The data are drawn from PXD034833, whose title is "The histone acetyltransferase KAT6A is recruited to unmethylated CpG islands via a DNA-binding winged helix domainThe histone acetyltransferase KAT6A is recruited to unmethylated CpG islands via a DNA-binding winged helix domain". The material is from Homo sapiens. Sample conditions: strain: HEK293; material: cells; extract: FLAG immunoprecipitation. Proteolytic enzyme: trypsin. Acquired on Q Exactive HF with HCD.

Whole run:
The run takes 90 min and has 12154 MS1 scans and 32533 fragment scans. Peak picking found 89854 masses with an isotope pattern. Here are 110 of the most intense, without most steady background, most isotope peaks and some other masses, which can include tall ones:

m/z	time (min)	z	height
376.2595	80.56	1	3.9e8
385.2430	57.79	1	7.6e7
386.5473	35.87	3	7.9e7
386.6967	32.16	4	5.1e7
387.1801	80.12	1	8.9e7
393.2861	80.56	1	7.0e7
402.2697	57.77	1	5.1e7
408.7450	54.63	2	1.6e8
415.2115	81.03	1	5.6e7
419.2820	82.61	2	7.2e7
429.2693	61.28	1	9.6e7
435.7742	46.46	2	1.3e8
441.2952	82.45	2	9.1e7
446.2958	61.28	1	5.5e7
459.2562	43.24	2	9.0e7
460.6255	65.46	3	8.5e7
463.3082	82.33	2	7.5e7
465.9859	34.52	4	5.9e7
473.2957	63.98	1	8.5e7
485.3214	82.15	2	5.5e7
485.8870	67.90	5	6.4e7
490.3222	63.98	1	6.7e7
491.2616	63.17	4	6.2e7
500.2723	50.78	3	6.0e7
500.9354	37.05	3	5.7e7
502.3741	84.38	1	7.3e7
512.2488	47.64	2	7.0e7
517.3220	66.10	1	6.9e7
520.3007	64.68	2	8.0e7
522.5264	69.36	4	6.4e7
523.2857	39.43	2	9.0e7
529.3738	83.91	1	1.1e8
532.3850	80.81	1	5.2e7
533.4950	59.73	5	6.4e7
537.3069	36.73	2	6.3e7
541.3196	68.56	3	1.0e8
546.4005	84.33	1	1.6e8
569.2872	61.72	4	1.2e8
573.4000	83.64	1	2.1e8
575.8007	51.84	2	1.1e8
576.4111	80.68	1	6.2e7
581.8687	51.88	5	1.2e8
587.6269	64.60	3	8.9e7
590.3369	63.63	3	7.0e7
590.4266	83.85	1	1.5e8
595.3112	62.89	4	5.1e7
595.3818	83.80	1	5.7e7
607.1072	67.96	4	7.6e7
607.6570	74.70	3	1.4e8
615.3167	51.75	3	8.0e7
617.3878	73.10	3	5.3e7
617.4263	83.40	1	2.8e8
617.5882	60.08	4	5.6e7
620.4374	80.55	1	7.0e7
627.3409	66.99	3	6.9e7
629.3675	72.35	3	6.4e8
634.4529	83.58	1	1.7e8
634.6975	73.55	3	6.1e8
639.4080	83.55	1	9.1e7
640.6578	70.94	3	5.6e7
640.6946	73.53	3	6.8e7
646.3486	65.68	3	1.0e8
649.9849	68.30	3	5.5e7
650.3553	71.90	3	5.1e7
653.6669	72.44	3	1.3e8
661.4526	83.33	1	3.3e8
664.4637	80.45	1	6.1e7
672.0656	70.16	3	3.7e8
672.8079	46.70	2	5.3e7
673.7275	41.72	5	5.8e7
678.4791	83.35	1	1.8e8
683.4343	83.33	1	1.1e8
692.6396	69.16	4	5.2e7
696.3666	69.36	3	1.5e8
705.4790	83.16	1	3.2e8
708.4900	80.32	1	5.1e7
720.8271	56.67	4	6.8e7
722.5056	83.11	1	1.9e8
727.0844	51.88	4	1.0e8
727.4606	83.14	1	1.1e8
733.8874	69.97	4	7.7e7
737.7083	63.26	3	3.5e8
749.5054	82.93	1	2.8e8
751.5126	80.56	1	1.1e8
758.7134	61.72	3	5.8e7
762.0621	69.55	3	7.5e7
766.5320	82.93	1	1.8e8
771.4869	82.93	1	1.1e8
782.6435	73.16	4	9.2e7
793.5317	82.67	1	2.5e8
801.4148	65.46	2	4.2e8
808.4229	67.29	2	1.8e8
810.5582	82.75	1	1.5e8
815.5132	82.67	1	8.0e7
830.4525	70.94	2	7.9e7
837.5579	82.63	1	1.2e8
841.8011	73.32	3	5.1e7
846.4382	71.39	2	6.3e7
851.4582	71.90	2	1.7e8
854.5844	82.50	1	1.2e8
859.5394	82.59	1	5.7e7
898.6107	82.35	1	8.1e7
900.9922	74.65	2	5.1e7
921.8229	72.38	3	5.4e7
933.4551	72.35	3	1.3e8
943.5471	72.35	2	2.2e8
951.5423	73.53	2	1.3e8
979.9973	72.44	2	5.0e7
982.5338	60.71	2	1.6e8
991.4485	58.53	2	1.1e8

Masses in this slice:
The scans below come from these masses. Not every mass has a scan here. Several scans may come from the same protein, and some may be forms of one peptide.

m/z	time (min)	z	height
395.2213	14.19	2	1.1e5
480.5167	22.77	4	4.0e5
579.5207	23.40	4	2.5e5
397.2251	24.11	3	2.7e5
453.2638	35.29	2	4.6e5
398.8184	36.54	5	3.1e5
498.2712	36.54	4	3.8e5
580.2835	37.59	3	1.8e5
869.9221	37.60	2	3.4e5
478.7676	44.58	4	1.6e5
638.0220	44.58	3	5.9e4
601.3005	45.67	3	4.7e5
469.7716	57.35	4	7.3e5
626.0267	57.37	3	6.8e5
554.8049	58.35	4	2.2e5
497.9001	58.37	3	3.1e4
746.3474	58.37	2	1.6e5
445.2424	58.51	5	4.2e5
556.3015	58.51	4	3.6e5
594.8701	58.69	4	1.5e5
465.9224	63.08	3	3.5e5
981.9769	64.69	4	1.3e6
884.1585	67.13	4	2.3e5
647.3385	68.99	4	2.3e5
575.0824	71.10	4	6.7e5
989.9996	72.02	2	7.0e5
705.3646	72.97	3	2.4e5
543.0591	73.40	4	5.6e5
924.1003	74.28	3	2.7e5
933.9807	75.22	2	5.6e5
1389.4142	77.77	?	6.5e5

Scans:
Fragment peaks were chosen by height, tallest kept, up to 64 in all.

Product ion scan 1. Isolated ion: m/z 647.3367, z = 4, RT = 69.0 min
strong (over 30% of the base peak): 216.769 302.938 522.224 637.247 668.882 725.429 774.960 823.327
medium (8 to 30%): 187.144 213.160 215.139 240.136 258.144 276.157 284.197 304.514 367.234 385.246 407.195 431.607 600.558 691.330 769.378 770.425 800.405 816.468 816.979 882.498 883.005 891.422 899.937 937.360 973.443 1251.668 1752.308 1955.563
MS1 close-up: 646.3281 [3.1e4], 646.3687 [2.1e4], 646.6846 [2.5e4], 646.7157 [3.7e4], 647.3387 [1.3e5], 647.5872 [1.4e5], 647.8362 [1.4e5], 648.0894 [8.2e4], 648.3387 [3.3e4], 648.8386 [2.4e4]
Best match: GILTLK(+14.02)YPIEHGIVTNWDDMEK
Assignment confidence: 95%
Source protein: Actin, cytoplasmic 1 (ACTB, P60709) (or a close relative)
Matched peaks: y2 at 276.157; y3 at 407.195; y4 at 522.224; y5 at 637.247; y6 at 823.327; y7 at 937.360; b3 at 284.197; b4 at 385.246; b12(2+) at 668.882; b13(2+) at 725.429; b14(2+) at 774.960; b16(2+) at 882.498; y2-H2O at 258.144; b4-H2O at 367.234; b15-H2O(2+) at 816.468; b15-NH3(2+) at 816.979; int(LT-CO) at 187.144; int(IV) at 213.160; int(LT) at 215.139; b16(2+) M+1 at 883.005

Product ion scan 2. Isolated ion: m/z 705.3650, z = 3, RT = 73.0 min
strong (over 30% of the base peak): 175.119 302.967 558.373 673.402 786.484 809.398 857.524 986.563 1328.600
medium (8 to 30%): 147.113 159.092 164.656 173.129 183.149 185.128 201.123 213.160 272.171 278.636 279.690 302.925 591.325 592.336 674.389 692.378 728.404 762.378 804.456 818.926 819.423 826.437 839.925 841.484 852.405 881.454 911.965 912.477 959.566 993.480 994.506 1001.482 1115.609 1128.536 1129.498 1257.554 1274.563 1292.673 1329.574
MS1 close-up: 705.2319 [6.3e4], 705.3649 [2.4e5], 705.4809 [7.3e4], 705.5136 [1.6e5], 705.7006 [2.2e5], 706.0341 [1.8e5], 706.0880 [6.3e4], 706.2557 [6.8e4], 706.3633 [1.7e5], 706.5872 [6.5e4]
Best match: KYWLTC(+57.02)FEEALDGVVKR
Assignment confidence: 99%
Source protein: 4'-phosphopantetheine phosphatase (PANK4, Q9NVE7)
Matched peaks: y1 at 175.119; y5 at 558.373; y5(2+) at 279.690; y6 at 673.402; y7 at 786.484; y8 at 857.524; y9 at 986.563; y10 at 1115.609; y13(2+) at 762.378; y14(2+) at 818.926; y15(2+) at 911.965; y16(2+) at 993.480; b4 at 591.325; b5 at 692.378; b6 at 852.405; b8 at 1128.536; b9 at 1257.554; b10 at 1328.600; int(AL) at 185.128; imm. W at 159.092; y14(2+) M+1 at 819.423

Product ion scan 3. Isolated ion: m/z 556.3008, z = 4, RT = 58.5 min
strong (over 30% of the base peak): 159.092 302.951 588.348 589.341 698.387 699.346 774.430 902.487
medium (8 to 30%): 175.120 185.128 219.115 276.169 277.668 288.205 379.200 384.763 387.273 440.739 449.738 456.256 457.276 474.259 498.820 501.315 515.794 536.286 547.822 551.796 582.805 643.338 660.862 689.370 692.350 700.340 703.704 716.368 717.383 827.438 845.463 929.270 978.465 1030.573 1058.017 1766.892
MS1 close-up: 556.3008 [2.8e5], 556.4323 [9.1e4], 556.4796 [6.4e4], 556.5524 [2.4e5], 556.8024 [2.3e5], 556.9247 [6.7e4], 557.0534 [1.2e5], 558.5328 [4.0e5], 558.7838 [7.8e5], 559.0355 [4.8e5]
Best match: IARDEGGKAFFKGAWSNVLR
Assignment confidence: 99%
Source protein: ADP/ATP translocase 2 (SLC25A5, P05141)
Matched peaks: y1 at 175.120; y2 at 288.205; y3 at 387.273; y4 at 501.315; y5 at 588.348; y6 at 774.430; y7 at 845.463; y8 at 902.487; y9 at 1030.573; y9(2+) at 515.794; y12(2+) at 698.387; y19(3+) at 703.704; b2 at 185.128; b4 at 456.256; b7 at 699.346; b8 at 827.438; b9(2+) at 449.738; b12(2+) at 660.862; b13(2+) at 689.370; y6-NH3(2+) at 379.200; b9-H2O(2+) at 440.739; b14-NH3(2+) at 716.368; precursor-H2O(4+) at 551.796; int(AF) at 219.115; int(FK) at 276.169; imm. W at 159.092

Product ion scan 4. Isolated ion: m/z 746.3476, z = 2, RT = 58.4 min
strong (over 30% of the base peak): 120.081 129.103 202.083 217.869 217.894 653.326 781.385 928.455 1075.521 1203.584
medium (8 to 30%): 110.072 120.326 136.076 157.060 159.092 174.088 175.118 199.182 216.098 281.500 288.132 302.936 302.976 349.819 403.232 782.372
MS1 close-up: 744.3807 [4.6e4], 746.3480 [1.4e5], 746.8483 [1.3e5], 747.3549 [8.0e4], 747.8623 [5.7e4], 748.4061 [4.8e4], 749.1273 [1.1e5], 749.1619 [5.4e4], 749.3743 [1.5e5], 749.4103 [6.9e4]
Best match: NSSQFFQSYVER
Assignment confidence: 99%
Source protein: Cytoskeleton-associated protein 5 (CKAP5, Q14008)
Matched peaks: y1 at 175.118; y3 at 403.232; y5 at 653.326; y6 at 781.385; y7 at 928.455; y8 at 1075.521; y9 at 1203.584; b2 at 202.083; a2 at 174.088; int(SQ) at 216.098; imm. F at 120.081; imm. Y at 136.076

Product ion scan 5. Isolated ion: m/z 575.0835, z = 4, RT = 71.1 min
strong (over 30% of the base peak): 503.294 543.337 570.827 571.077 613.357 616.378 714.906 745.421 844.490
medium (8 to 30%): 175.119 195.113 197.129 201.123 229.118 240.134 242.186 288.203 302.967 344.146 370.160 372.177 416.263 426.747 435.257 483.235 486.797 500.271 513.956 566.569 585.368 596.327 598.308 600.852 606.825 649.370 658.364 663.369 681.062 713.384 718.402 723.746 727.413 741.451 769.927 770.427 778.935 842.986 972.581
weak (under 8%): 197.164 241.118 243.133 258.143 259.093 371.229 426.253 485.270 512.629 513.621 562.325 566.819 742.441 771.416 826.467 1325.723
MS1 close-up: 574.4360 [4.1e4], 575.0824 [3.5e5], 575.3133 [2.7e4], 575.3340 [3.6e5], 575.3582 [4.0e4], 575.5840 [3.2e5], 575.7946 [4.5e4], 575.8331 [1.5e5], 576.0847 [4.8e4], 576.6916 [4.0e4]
Best match: KEELLKQLDDLKVELSQLR
Assignment confidence: 99%
Source protein: Large ribosomal subunit protein uL29 (RPL35, P42766)
Matched peaks: y1 at 175.119; y2 at 288.203; y3 at 416.263; y4 at 503.294; y5 at 616.378; y6 at 745.421; y7 at 844.490; y8 at 972.581; y8(2+) at 486.797; y9(2+) at 543.337; y10(2+) at 600.852; y11(2+) at 658.364; y12(2+) at 714.906; y13(2+) at 778.935; y14(2+) at 842.986; y14(3+) at 562.325; y18(3+) at 723.746; b2 at 258.143; b4 at 500.271; b5 at 613.357; b6 at 741.451; b6(2+) at 371.229; b7(2+) at 435.257; b10(2+) at 606.825; b11 at 1325.723; b11(2+) at 663.369; b12(2+) at 727.413; y13-H2O(2+) at 769.927; y13-NH3(2+) at 770.427; b2-H2O at 240.134; b2-NH3 at 241.118; b3-NH3 at 370.160; b5-NH3 at 596.327; b7-H2O(2+) at 426.253; b7-NH3(2+) at 426.747; b10-NH3(2+) at 598.308; precursor-NH3(4+) at 570.827; int(LS) at 201.123; int(LD) at 229.118; int(LK) at 242.186; int(EL) at 243.133; int(EE) at 259.093; int(LDD) at 344.146; int(EEL) at 372.177; int(KQLD) at 485.270; precursor-NH3(4+) M+1 at 571.077

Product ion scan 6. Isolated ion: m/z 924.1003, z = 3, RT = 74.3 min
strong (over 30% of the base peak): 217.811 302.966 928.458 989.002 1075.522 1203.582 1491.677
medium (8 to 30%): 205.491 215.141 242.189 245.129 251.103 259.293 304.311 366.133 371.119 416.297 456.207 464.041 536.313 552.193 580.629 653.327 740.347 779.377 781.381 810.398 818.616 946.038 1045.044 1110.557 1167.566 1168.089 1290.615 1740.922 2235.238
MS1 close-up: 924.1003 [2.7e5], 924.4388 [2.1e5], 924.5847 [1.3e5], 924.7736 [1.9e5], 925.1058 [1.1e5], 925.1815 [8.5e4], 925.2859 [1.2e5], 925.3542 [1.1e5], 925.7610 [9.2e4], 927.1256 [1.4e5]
Compared with scan 4, this peptide measures about 1278.60 Da heavier. Recurring here: scan 4's y5, y6, y7, y8 and y9.
Best match: YSDADIEPFLKNSSQFFQSYVER
Assignment confidence: 90%
Source protein: Cytoskeleton-associated protein 5 (CKAP5, Q14008)
Matched peaks: y5 at 653.327; y6 at 781.381; y7 at 928.458; y8 at 1075.522; y9 at 1203.582; y10 at 1290.615; y12 at 1491.677; y13(2+) at 810.398; y16(2+) at 989.002; y19(2+) at 1167.566; b2 at 251.103; b3 at 366.133; b5 at 552.193; int(LK) at 242.189; int(PF) at 245.129

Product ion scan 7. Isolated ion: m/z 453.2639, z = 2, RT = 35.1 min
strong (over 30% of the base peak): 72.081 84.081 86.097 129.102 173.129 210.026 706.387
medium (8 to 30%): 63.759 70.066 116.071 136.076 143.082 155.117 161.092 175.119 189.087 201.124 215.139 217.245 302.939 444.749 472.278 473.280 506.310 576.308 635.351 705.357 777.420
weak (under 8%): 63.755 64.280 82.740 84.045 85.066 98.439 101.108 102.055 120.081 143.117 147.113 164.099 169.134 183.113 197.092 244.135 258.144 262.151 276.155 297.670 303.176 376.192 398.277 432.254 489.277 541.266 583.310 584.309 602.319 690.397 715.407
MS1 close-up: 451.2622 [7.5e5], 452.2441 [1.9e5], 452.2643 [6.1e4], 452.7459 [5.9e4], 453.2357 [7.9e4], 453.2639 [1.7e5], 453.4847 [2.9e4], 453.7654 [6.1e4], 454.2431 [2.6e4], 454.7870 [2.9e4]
Best match: KAAEAFLR
Assignment confidence: 99%
Source protein: Ribosome biogenesis protein BMS1 homolog (BMS1, Q14692)
Matched peaks: y1 at 175.119; y4 at 506.310; y5 at 635.351; y6 at 706.387; y7 at 777.420; y4-NH3 at 489.277; b2-NH3 at 183.113; a1 at 101.108; precursor-NH3(2+) at 444.749; imm. E-H2O at 84.045; imm. K-NH3 at 84.081; imm. L/I at 86.097; imm. E at 102.055; imm. F at 120.081

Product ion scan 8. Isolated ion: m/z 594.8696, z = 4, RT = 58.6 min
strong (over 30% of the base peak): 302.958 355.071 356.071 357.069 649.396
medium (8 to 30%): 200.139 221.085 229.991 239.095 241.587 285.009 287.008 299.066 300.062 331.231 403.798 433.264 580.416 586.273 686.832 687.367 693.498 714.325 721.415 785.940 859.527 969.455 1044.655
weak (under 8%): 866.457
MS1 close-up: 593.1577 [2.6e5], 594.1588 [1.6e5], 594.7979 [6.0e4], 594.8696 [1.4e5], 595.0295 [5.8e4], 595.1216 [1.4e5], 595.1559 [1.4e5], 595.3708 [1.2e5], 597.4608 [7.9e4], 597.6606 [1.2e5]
Best match: LKKPILLEGSPGVGKTSLVGALAK
Assignment confidence: 90%
Source protein: Midasin (MDN1, Q9NU22)
Matched peaks: y3 at 331.231; y9 at 859.527; y11 at 1044.655; y14(2+) at 649.396; y14(3+) at 433.264; y16(2+) at 721.415; y17(2+) at 785.940; b5 at 580.416; b6 at 693.498; b7(2+) at 403.798; y2-H2O at 200.139

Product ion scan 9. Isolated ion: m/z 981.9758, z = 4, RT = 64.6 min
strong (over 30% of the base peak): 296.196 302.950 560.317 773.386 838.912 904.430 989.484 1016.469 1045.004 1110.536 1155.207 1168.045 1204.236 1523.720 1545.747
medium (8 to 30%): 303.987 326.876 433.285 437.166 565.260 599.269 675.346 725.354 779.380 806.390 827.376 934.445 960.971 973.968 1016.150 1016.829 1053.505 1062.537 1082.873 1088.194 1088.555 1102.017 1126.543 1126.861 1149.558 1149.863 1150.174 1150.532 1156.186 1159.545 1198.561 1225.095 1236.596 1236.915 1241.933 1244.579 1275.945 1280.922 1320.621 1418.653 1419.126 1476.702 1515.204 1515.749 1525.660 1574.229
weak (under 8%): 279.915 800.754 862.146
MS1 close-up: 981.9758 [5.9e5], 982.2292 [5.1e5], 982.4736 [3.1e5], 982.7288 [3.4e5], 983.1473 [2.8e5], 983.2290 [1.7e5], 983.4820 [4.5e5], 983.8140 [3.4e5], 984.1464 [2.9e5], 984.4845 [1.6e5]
Best match: VTLFSDSKPLGSEDIDNQGLMMPKEEKQMDLNTGR at M+1
Assignment confidence: 99%
Source protein: Ribosome biogenesis protein BMS1 homolog (BMS1, Q14692)
Matched peaks: y5 at 560.317; y6 at 675.346; y7 at 806.390; y8 at 934.445; y9 at 1062.537; y11 at 1320.621; y13(2+) at 773.386; y14(2+) at 838.912; y15(2+) at 904.430; y16(2+) at 960.971; y17(2+) at 989.484; y18(2+) at 1053.505; y19(2+) at 1110.536; y20(2+) at 1168.045; y25(2+) at 1418.653; y27(2+) at 1523.720; y27(3+) at 1016.150; y31(3+) at 1155.207; y32(3+) at 1204.236; y33(3+) at 1241.933; b18(2+) at 973.968; y18-NH3(2+) at 1045.004; y19-NH3(2+) at 1102.017; y20-NH3(2+) at 1159.545; y27-NH3(2+) at 1515.204; b3-H2O at 296.196; int(FSDS) at 437.166; int(PLGSED) at 599.269

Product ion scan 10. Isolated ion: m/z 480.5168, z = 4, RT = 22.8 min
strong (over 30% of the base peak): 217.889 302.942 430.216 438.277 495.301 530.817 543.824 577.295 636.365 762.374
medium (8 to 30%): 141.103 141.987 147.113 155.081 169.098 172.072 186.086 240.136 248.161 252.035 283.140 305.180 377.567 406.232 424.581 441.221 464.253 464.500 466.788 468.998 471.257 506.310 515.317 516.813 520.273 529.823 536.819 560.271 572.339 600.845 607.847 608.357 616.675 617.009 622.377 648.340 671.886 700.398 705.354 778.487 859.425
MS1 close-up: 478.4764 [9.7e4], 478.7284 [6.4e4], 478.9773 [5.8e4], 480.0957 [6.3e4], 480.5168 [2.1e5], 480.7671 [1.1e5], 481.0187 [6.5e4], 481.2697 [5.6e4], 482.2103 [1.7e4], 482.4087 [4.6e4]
Best match: AGGPPKKGKPAAPGGAGNTGTK
Assignment confidence: 99%
Source protein: Cytoskeleton-associated protein 5 (CKAP5, Q14008)
Matched peaks: y1 at 147.113; y2 at 248.161; y3 at 305.180; y4 at 406.232; y5 at 520.273; y6 at 577.295; y7 at 648.340; y8 at 705.354; y9 at 762.374; y10 at 859.425; y10(2+) at 430.216; y16(3+) at 471.257; y21(3+) at 616.675; b3 at 186.086; b4 at 283.140; b11(2+) at 495.301; b12(2+) at 530.817; b14(2+) at 607.847; b15(2+) at 636.365; b15(3+) at 424.581; b16(2+) at 671.886; b17(2+) at 700.398; y6-NH3 at 560.271; int(PA-CO) at 141.103; int(GP) at 155.081; int(PA) at 169.098; int(GN) at 172.072; int(PAA) at 240.136; y21(3+) M+1 at 617.009

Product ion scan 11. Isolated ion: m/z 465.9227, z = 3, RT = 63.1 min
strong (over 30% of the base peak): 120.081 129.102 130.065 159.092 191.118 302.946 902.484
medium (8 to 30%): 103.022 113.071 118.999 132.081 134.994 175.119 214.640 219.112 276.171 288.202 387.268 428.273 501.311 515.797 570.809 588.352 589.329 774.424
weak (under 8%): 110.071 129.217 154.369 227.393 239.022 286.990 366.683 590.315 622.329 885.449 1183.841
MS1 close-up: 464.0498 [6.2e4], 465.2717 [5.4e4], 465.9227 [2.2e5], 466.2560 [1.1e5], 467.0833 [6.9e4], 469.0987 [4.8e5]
Against scan 3, the neutral mass is about 826.43 Da lighter. Shared peaks include scan 3's y1, y2, y3, y4, y5, y6, y8 and y9(2+).
Best match: AFFKGAWSNVLR
Assignment confidence: 99%
Source protein: ADP/ATP translocase 2 (SLC25A5, P05141) (or a close relative)
Matched peaks: y1 at 175.119; y2 at 288.202; y3 at 387.268; y4 at 501.311; y5 at 588.352; y6 at 774.424; y8 at 902.484; y9(2+) at 515.797; y10(2+) at 589.329; b2 at 219.112; b6 at 622.329; y8-NH3 at 885.449; a2 at 191.118; int(FK) at 276.171; imm. F at 120.081; imm. W at 159.092

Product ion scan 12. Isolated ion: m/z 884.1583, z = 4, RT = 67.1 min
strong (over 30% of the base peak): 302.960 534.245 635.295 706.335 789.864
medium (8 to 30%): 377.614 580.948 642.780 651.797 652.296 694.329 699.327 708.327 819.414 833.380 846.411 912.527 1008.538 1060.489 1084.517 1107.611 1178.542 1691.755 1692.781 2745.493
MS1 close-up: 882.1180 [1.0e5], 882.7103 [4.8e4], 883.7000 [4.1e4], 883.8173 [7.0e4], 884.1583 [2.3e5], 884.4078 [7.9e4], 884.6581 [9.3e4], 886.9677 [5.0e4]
Best match: ELHRESSNFDSIYIC(+57.02)PSTFAC(+57.02)AQLATGAAC(+57.02)R at M+1
Assignment confidence: 90%
Source protein: Protein deacetylase HDAC6 (HDAC6, Q9UBN7)
Matched peaks: y5 at 534.245; y6 at 635.295; y7 at 706.335; y8 at 819.414; y11 at 1178.542; b11(2+) at 651.797; b12(2+) at 708.327; b13(2+) at 789.864; b14(2+) at 846.411; b11-H2O(2+) at 642.780; b12-H2O(2+) at 699.327; b18-NH3(2+) at 1060.489; b11(2+) M+1 at 652.296

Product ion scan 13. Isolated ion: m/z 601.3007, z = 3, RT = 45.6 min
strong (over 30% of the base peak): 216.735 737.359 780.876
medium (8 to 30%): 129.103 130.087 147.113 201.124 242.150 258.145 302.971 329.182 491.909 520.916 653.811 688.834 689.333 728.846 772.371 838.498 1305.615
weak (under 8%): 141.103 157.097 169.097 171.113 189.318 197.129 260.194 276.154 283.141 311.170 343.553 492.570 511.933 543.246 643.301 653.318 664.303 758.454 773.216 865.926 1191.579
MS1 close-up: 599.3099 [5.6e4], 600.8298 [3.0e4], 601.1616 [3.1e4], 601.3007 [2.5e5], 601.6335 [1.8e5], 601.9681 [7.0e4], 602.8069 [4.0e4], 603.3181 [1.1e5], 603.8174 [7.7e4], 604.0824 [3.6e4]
Best match: AGLSPANCQSDRVNLEK
Assignment confidence: 99%
Source protein: Ribosome biogenesis protein BMS1 homolog (BMS1, Q14692)
Matched peaks: y1 at 147.113; y2 at 276.154; y6 at 758.454; y10 at 1191.579; y11 at 1305.615; y11(2+) at 653.318; y12(2+) at 688.834; y13(2+) at 737.359; y14(2+) at 780.876; y14(3+) at 520.916; y16(2+) at 865.926; b3 at 242.150; b4 at 329.182; y1-H2O at 129.103; y1-NH3 at 130.087; y2-H2O at 258.145; y13-NH3(2+) at 728.846; b4-H2O at 311.170; int(PA-CO) at 141.103; int(PA) at 169.097; int(GL) at 171.113; int(LS) at 201.124; int(PAN) at 283.141; y12(2+) M+1 at 689.333

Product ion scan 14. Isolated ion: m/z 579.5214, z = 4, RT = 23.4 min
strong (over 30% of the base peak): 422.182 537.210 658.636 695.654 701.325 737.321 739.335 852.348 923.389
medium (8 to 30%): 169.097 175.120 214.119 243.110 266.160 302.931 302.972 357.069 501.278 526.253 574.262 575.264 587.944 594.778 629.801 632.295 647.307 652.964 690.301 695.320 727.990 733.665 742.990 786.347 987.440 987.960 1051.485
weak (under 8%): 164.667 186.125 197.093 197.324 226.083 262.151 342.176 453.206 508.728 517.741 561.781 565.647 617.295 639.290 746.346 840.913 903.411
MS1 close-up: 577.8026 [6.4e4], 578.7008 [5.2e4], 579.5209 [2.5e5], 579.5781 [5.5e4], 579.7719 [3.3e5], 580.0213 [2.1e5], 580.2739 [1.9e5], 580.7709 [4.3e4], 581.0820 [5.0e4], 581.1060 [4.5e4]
Best match: VNQPDREC(+57.02)KHKADSLDC(+57.02)SR
Assignment confidence: 99%
Source protein: Ribosome biogenesis protein BMS1 homolog (BMS1, Q14692)
Matched peaks: y1 at 175.120; y2 at 262.151; y3 at 422.182; y4 at 537.210; y6 at 737.321; y7 at 852.348; y8 at 923.389; y9 at 1051.485; y9(2+) at 526.253; y10(2+) at 594.778; y14(3+) at 587.944; y16(2+) at 987.440; y16(3+) at 658.636; y17(3+) at 701.325; y18(3+) at 739.335; b2 at 214.119; b3 at 342.176; y9-NH3(2+) at 517.741; b2-NH3 at 197.093; a2 at 186.125; precursor-NH3(4+) at 575.264; int(NQ) at 243.110; int(KH) at 266.160

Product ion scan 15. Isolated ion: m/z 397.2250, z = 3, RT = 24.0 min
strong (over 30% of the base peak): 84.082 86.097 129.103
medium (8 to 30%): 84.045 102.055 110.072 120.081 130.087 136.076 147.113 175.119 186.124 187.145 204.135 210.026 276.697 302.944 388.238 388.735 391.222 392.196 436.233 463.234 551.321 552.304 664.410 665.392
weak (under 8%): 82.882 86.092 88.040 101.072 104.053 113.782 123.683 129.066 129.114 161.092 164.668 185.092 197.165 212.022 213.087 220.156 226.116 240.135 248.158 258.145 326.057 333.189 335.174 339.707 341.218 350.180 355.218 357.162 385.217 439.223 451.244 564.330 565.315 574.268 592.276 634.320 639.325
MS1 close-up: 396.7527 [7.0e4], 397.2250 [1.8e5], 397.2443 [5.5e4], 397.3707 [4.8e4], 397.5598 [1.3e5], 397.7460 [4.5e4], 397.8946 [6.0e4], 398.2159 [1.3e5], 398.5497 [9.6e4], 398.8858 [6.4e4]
Best match: EKKVLEAGMGK
Assignment confidence: 99%
Source protein: Protein deacetylase HDAC6 (HDAC6, Q9UBN7)
Matched peaks: y1 at 147.113; y2 at 204.135; y3 at 335.174; y4 at 392.196; y5 at 463.234; y6 at 592.276; b2 at 258.145; y1-H2O at 129.103; y1-NH3 at 130.087; y2-H2O at 186.124; y6-H2O at 574.268; b2-H2O at 240.135; b6-H2O(2+) at 355.218; a1 at 102.055; precursor-H2O(3+) at 391.222; imm. E-H2O at 84.045; imm. K-NH3 at 84.082; imm. L/I at 86.097; imm. M at 104.053

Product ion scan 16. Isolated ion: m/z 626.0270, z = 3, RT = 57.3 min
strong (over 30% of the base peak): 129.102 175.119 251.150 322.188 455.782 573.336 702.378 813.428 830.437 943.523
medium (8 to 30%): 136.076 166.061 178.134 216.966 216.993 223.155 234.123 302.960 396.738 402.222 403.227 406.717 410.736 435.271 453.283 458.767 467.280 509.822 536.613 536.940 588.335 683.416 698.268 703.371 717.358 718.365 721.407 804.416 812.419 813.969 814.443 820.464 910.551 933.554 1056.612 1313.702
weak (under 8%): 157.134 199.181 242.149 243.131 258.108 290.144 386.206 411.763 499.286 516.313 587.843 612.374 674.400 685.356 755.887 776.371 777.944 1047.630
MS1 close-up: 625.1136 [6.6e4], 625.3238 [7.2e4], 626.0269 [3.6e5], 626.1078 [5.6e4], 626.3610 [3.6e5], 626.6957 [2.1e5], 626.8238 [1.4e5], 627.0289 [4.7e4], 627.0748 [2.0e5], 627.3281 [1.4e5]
Best match: LHAIKEQLIQEGLLDR
Assignment confidence: 99%
Source protein: Protein deacetylase HDAC6 (HDAC6, Q9UBN7)
Matched peaks: y1 at 175.119; y2 at 290.144; y3 at 403.227; y4 at 516.313; y5 at 573.336; y6 at 702.378; y7 at 830.437; y8 at 943.523; y9 at 1056.612; y11 at 1313.702; y12(2+) at 721.407; y13(2+) at 777.944; y15(3+) at 588.335; b2 at 251.150; b3 at 322.188; b4 at 435.271; b7 at 820.464; b7(2+) at 410.736; b8 at 933.554; b8(2+) at 467.280; b10(2+) at 587.843; y3-NH3 at 386.206; y4-NH3 at 499.286; y6-NH3 at 685.356; y7-H2O at 812.419; y7-H2O(2+) at 406.717; b6-H2O at 674.400; b7-NH3(2+) at 402.222; b8-NH3(2+) at 458.767; a2 at 223.155; int(QL) at 242.149; int(EQ) at 258.108

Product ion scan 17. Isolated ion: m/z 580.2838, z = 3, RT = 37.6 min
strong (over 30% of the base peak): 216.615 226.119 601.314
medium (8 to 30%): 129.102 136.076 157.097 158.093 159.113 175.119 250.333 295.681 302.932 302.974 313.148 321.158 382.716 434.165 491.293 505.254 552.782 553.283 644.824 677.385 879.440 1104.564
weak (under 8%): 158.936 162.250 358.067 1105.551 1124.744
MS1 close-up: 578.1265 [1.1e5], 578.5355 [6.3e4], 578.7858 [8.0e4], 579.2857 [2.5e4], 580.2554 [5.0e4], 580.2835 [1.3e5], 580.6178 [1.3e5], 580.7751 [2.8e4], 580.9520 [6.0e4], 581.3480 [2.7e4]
Best match: (-17.03)-QNPQSPPQDSSVTSKR
Assignment confidence: 99%
Source protein: Protein deacetylase HDAC6 (HDAC6, Q9UBN7)
Matched peaks: y1 at 175.119; y4 at 491.293; y5(2+) at 295.681; y6 at 677.385; y7(2+) at 382.716; y8 at 879.440; y10 at 1104.564; y10(2+) at 552.782; y11(2+) at 601.314; y12(2+) at 644.824; y14(3+) at 505.254; y1-NH3 at 158.093; b4-NH3 at 434.165; int(PQ) at 226.119; int(PQS) at 313.148; y10(2+) M+1 at 553.283

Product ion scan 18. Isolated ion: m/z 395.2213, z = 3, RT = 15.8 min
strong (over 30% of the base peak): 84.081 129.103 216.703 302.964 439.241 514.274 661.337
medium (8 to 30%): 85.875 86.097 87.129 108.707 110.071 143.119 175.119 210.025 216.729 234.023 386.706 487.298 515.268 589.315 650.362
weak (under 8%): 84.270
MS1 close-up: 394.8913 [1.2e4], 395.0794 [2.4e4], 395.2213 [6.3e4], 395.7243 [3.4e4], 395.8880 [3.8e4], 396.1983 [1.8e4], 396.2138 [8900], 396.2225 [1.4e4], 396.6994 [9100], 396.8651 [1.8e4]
Best match: no peptide assigned

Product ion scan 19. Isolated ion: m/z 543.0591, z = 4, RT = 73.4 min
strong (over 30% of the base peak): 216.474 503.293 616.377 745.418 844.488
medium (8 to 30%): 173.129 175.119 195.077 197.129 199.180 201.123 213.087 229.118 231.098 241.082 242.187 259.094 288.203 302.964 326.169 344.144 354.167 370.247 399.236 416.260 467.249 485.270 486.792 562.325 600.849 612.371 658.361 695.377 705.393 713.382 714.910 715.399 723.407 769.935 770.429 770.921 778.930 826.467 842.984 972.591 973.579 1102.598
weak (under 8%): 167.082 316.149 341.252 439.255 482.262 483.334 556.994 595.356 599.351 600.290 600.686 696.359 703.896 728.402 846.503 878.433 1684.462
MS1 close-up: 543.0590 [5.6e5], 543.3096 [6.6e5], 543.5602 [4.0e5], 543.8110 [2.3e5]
Relative to scan 5, this peptide measures about 128.10 Da lighter. The peaks in common include that scan's y8, y8(2+), y10(2+), y11(2+), y12(2+), y13(2+), y14(2+) and y14(3+).
Best match: EELLKQLDDLKVELSQLR
Assignment confidence: 99%
Source protein: Large ribosomal subunit protein uL29 (RPL35, P42766)
Matched peaks: y1 at 175.119; y2 at 288.203; y3 at 416.260; y4 at 503.293; y5 at 616.377; y6 at 745.418; y7 at 844.488; y8 at 972.591; y8(2+) at 486.792; y10(2+) at 600.849; y11(2+) at 658.361; y12(2+) at 714.910; y13(2+) at 778.930; y14(2+) at 842.984; y14(3+) at 562.325; b2 at 259.094; y3-NH3 at 399.236; y5-NH3 at 599.351; y6-NH3 at 728.402; y7-H2O at 826.467; y13-H2O(2+) at 769.935; y13-NH3(2+) at 770.429; b2-H2O at 241.082; b3-H2O at 354.167; b4-H2O at 467.249; b6-H2O at 723.407; b12-H2O(2+) at 703.896; a2 at 231.098; int(LS-CO) at 173.129; int(LS) at 201.123; int(LD) at 229.118; int(LK) at 242.187; int(LKV) at 341.252; int(LDD) at 344.144; int(LKQ) at 370.247; int(KQLD) at 485.270

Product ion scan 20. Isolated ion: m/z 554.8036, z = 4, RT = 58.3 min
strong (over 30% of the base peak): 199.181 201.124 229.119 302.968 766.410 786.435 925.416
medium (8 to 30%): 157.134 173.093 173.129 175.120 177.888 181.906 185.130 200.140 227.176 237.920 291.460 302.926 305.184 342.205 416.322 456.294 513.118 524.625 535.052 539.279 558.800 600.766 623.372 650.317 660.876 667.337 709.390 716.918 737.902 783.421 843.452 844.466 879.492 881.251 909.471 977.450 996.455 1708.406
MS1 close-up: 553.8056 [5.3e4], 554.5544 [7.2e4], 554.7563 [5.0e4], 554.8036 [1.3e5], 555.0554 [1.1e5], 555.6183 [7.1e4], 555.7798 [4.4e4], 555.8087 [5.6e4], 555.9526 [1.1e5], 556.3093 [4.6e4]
Best match: ILATMNPGGDFGKKELSPALR at M+1
Assignment confidence: 90%
Source protein: Midasin (MDN1, Q9NU22)
Matched peaks: y1 at 175.120; y4 at 456.294; y8(3+) at 305.184; y11(2+) at 623.372; y13(2+) at 709.390; y14(2+) at 737.902; y15(2+) at 786.435; y15(3+) at 524.625; y16(2+) at 843.452; b2 at 227.176; a2 at 199.181

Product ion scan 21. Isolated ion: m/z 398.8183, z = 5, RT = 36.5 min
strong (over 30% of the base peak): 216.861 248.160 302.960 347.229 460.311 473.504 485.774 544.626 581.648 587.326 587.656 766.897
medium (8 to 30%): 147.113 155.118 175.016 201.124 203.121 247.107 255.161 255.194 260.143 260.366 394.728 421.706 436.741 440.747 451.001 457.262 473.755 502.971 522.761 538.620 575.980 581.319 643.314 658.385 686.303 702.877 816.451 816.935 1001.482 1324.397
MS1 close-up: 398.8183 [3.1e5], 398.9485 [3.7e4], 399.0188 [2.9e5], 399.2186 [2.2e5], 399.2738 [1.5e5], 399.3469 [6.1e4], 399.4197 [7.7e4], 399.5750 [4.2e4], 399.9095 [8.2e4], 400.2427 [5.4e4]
Best match: VMKVEDREGPSSSKLVTK
Assignment confidence: 90%
Source protein: Protein deacetylase HDAC6 (HDAC6, Q9UBN7)
Matched peaks: y1 at 147.113; y2 at 248.160; y3 at 347.229; y4 at 460.311; y14(2+) at 766.897; y15(3+) at 544.626; b5 at 587.326; b9(2+) at 522.761; b16(3+) at 581.648; a2 at 203.121

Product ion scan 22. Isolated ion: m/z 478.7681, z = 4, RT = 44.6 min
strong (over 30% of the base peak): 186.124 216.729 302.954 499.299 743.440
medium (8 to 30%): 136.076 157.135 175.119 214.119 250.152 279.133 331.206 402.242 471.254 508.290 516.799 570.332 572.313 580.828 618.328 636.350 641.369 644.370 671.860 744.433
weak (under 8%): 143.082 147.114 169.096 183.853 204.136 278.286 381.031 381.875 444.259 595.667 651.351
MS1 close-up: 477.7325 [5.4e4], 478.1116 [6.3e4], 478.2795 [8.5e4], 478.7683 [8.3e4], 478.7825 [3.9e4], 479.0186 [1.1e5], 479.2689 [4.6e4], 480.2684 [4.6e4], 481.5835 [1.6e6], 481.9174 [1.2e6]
Best match: KAAEAFLRQQQAAPNLR
Assignment confidence: 99%
Source protein: Ribosome biogenesis protein BMS1 homolog (BMS1, Q14692)
Matched peaks: y1 at 175.119; y3 at 402.242; y4 at 499.299; y4(2+) at 250.152; y5 at 570.332; y6 at 641.369; b5 at 471.254; b6 at 618.328; b8(2+) at 444.259; b9(2+) at 508.290; b10(2+) at 572.313; b10(3+) at 381.875; b11(2+) at 636.350; b12(2+) at 671.860; int(AA) at 143.082; int(AP) at 169.096

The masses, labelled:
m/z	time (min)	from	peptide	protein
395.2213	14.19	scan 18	unassigned	-
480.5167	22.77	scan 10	AGGPPKKGKPAAPGGAGNTGTK	CKAP5
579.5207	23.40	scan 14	VNQPDREC(+57.02)KHKADSLDC(+57.02)SR	BMS1
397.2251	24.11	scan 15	EKKVLEAGMGK	HDAC6
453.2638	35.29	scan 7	KAAEAFLR	BMS1
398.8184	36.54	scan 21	VMKVEDREGPSSSKLVTK	HDAC6
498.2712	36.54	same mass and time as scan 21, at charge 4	VMKVEDREGPSSSKLVTK	HDAC6
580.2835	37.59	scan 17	(-17.03)-QNPQSPPQDSSVTSKR	HDAC6
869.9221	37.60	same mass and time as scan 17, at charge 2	(-17.03)-QNPQSPPQDSSVTSKR	HDAC6
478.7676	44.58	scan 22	KAAEAFLRQQQAAPNLR	BMS1
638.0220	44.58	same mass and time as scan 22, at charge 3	KAAEAFLRQQQAAPNLR	BMS1
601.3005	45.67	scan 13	AGLSPANCQSDRVNLEK	BMS1
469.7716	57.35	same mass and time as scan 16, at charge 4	LHAIKEQLIQEGLLDR	HDAC6
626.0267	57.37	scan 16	LHAIKEQLIQEGLLDR	HDAC6
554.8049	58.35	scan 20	ILATMNPGGDFGKKELSPALR at M+1	MDN1
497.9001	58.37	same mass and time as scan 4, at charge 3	NSSQFFQSYVER	CKAP5
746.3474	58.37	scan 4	NSSQFFQSYVER	CKAP5
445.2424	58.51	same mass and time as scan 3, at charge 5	IARDEGGKAFFKGAWSNVLR	SLC25A5
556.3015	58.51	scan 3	IARDEGGKAFFKGAWSNVLR	SLC25A5
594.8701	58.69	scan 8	LKKPILLEGSPGVGKTSLVGALAK	MDN1
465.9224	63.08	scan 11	AFFKGAWSNVLR	SLC25A5 (or a close relative)
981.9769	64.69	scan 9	VTLFSDSKPLGSEDIDNQGLMMPKEEKQMDLNTGR at M+1	BMS1
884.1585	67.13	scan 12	ELHRESSNFDSIYIC(+57.02)PSTFAC(+57.02)AQLATGAAC(+57.02)R at M+1	HDAC6
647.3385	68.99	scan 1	GILTLK(+14.02)YPIEHGIVTNWDDMEK	ACTB (or a close relative)
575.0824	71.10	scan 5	KEELLKQLDDLKVELSQLR	RPL35
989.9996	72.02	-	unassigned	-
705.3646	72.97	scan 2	KYWLTC(+57.02)FEEALDGVVKR	PANK4
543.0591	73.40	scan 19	EELLKQLDDLKVELSQLR	RPL35
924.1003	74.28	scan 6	YSDADIEPFLKNSSQFFQSYVER	CKAP5
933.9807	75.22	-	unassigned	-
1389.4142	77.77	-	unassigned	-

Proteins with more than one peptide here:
- Scans 3 and 11: 2 peptides of ADP/ATP translocase 2 (SLC25A5, P05141). These scans cover residues 261-280 of its 298 residues. 1 of the peptides could also come from a close relative.
- Scans 4, 6 and 10: 3 peptides of Cytoskeleton-associated protein 5 (CKAP5, Q14008). These scans cover residues 551-572 and 1860-1882 of its 2032 residues.
- Scans 5 and 19: 2 peptides of Large ribosomal subunit protein uL29 (RPL35, P42766). These scans cover residues 14-32 of its 123 residues.
- Scans 7, 9, 13, 14 and 22: 5 peptides of Ribosome biogenesis protein BMS1 homolog (BMS1, Q14692). These scans cover residues 392-426, 549-565, 674-690 and 718-736 of its 1282 residues.
- Scans 8 and 20: 2 peptides of Midasin (MDN1, Q9NU22). These scans cover residues 1517-1537 and 1745-1768 of its 5596 residues.
- Scans 12, 15, 16, 17 and 21: 5 peptides of Protein deacetylase HDAC6 (HDAC6, Q9UBN7). These scans cover residues 18-33, 112-127, 558-588, 836-853 and 871-881 of its 1215 residues.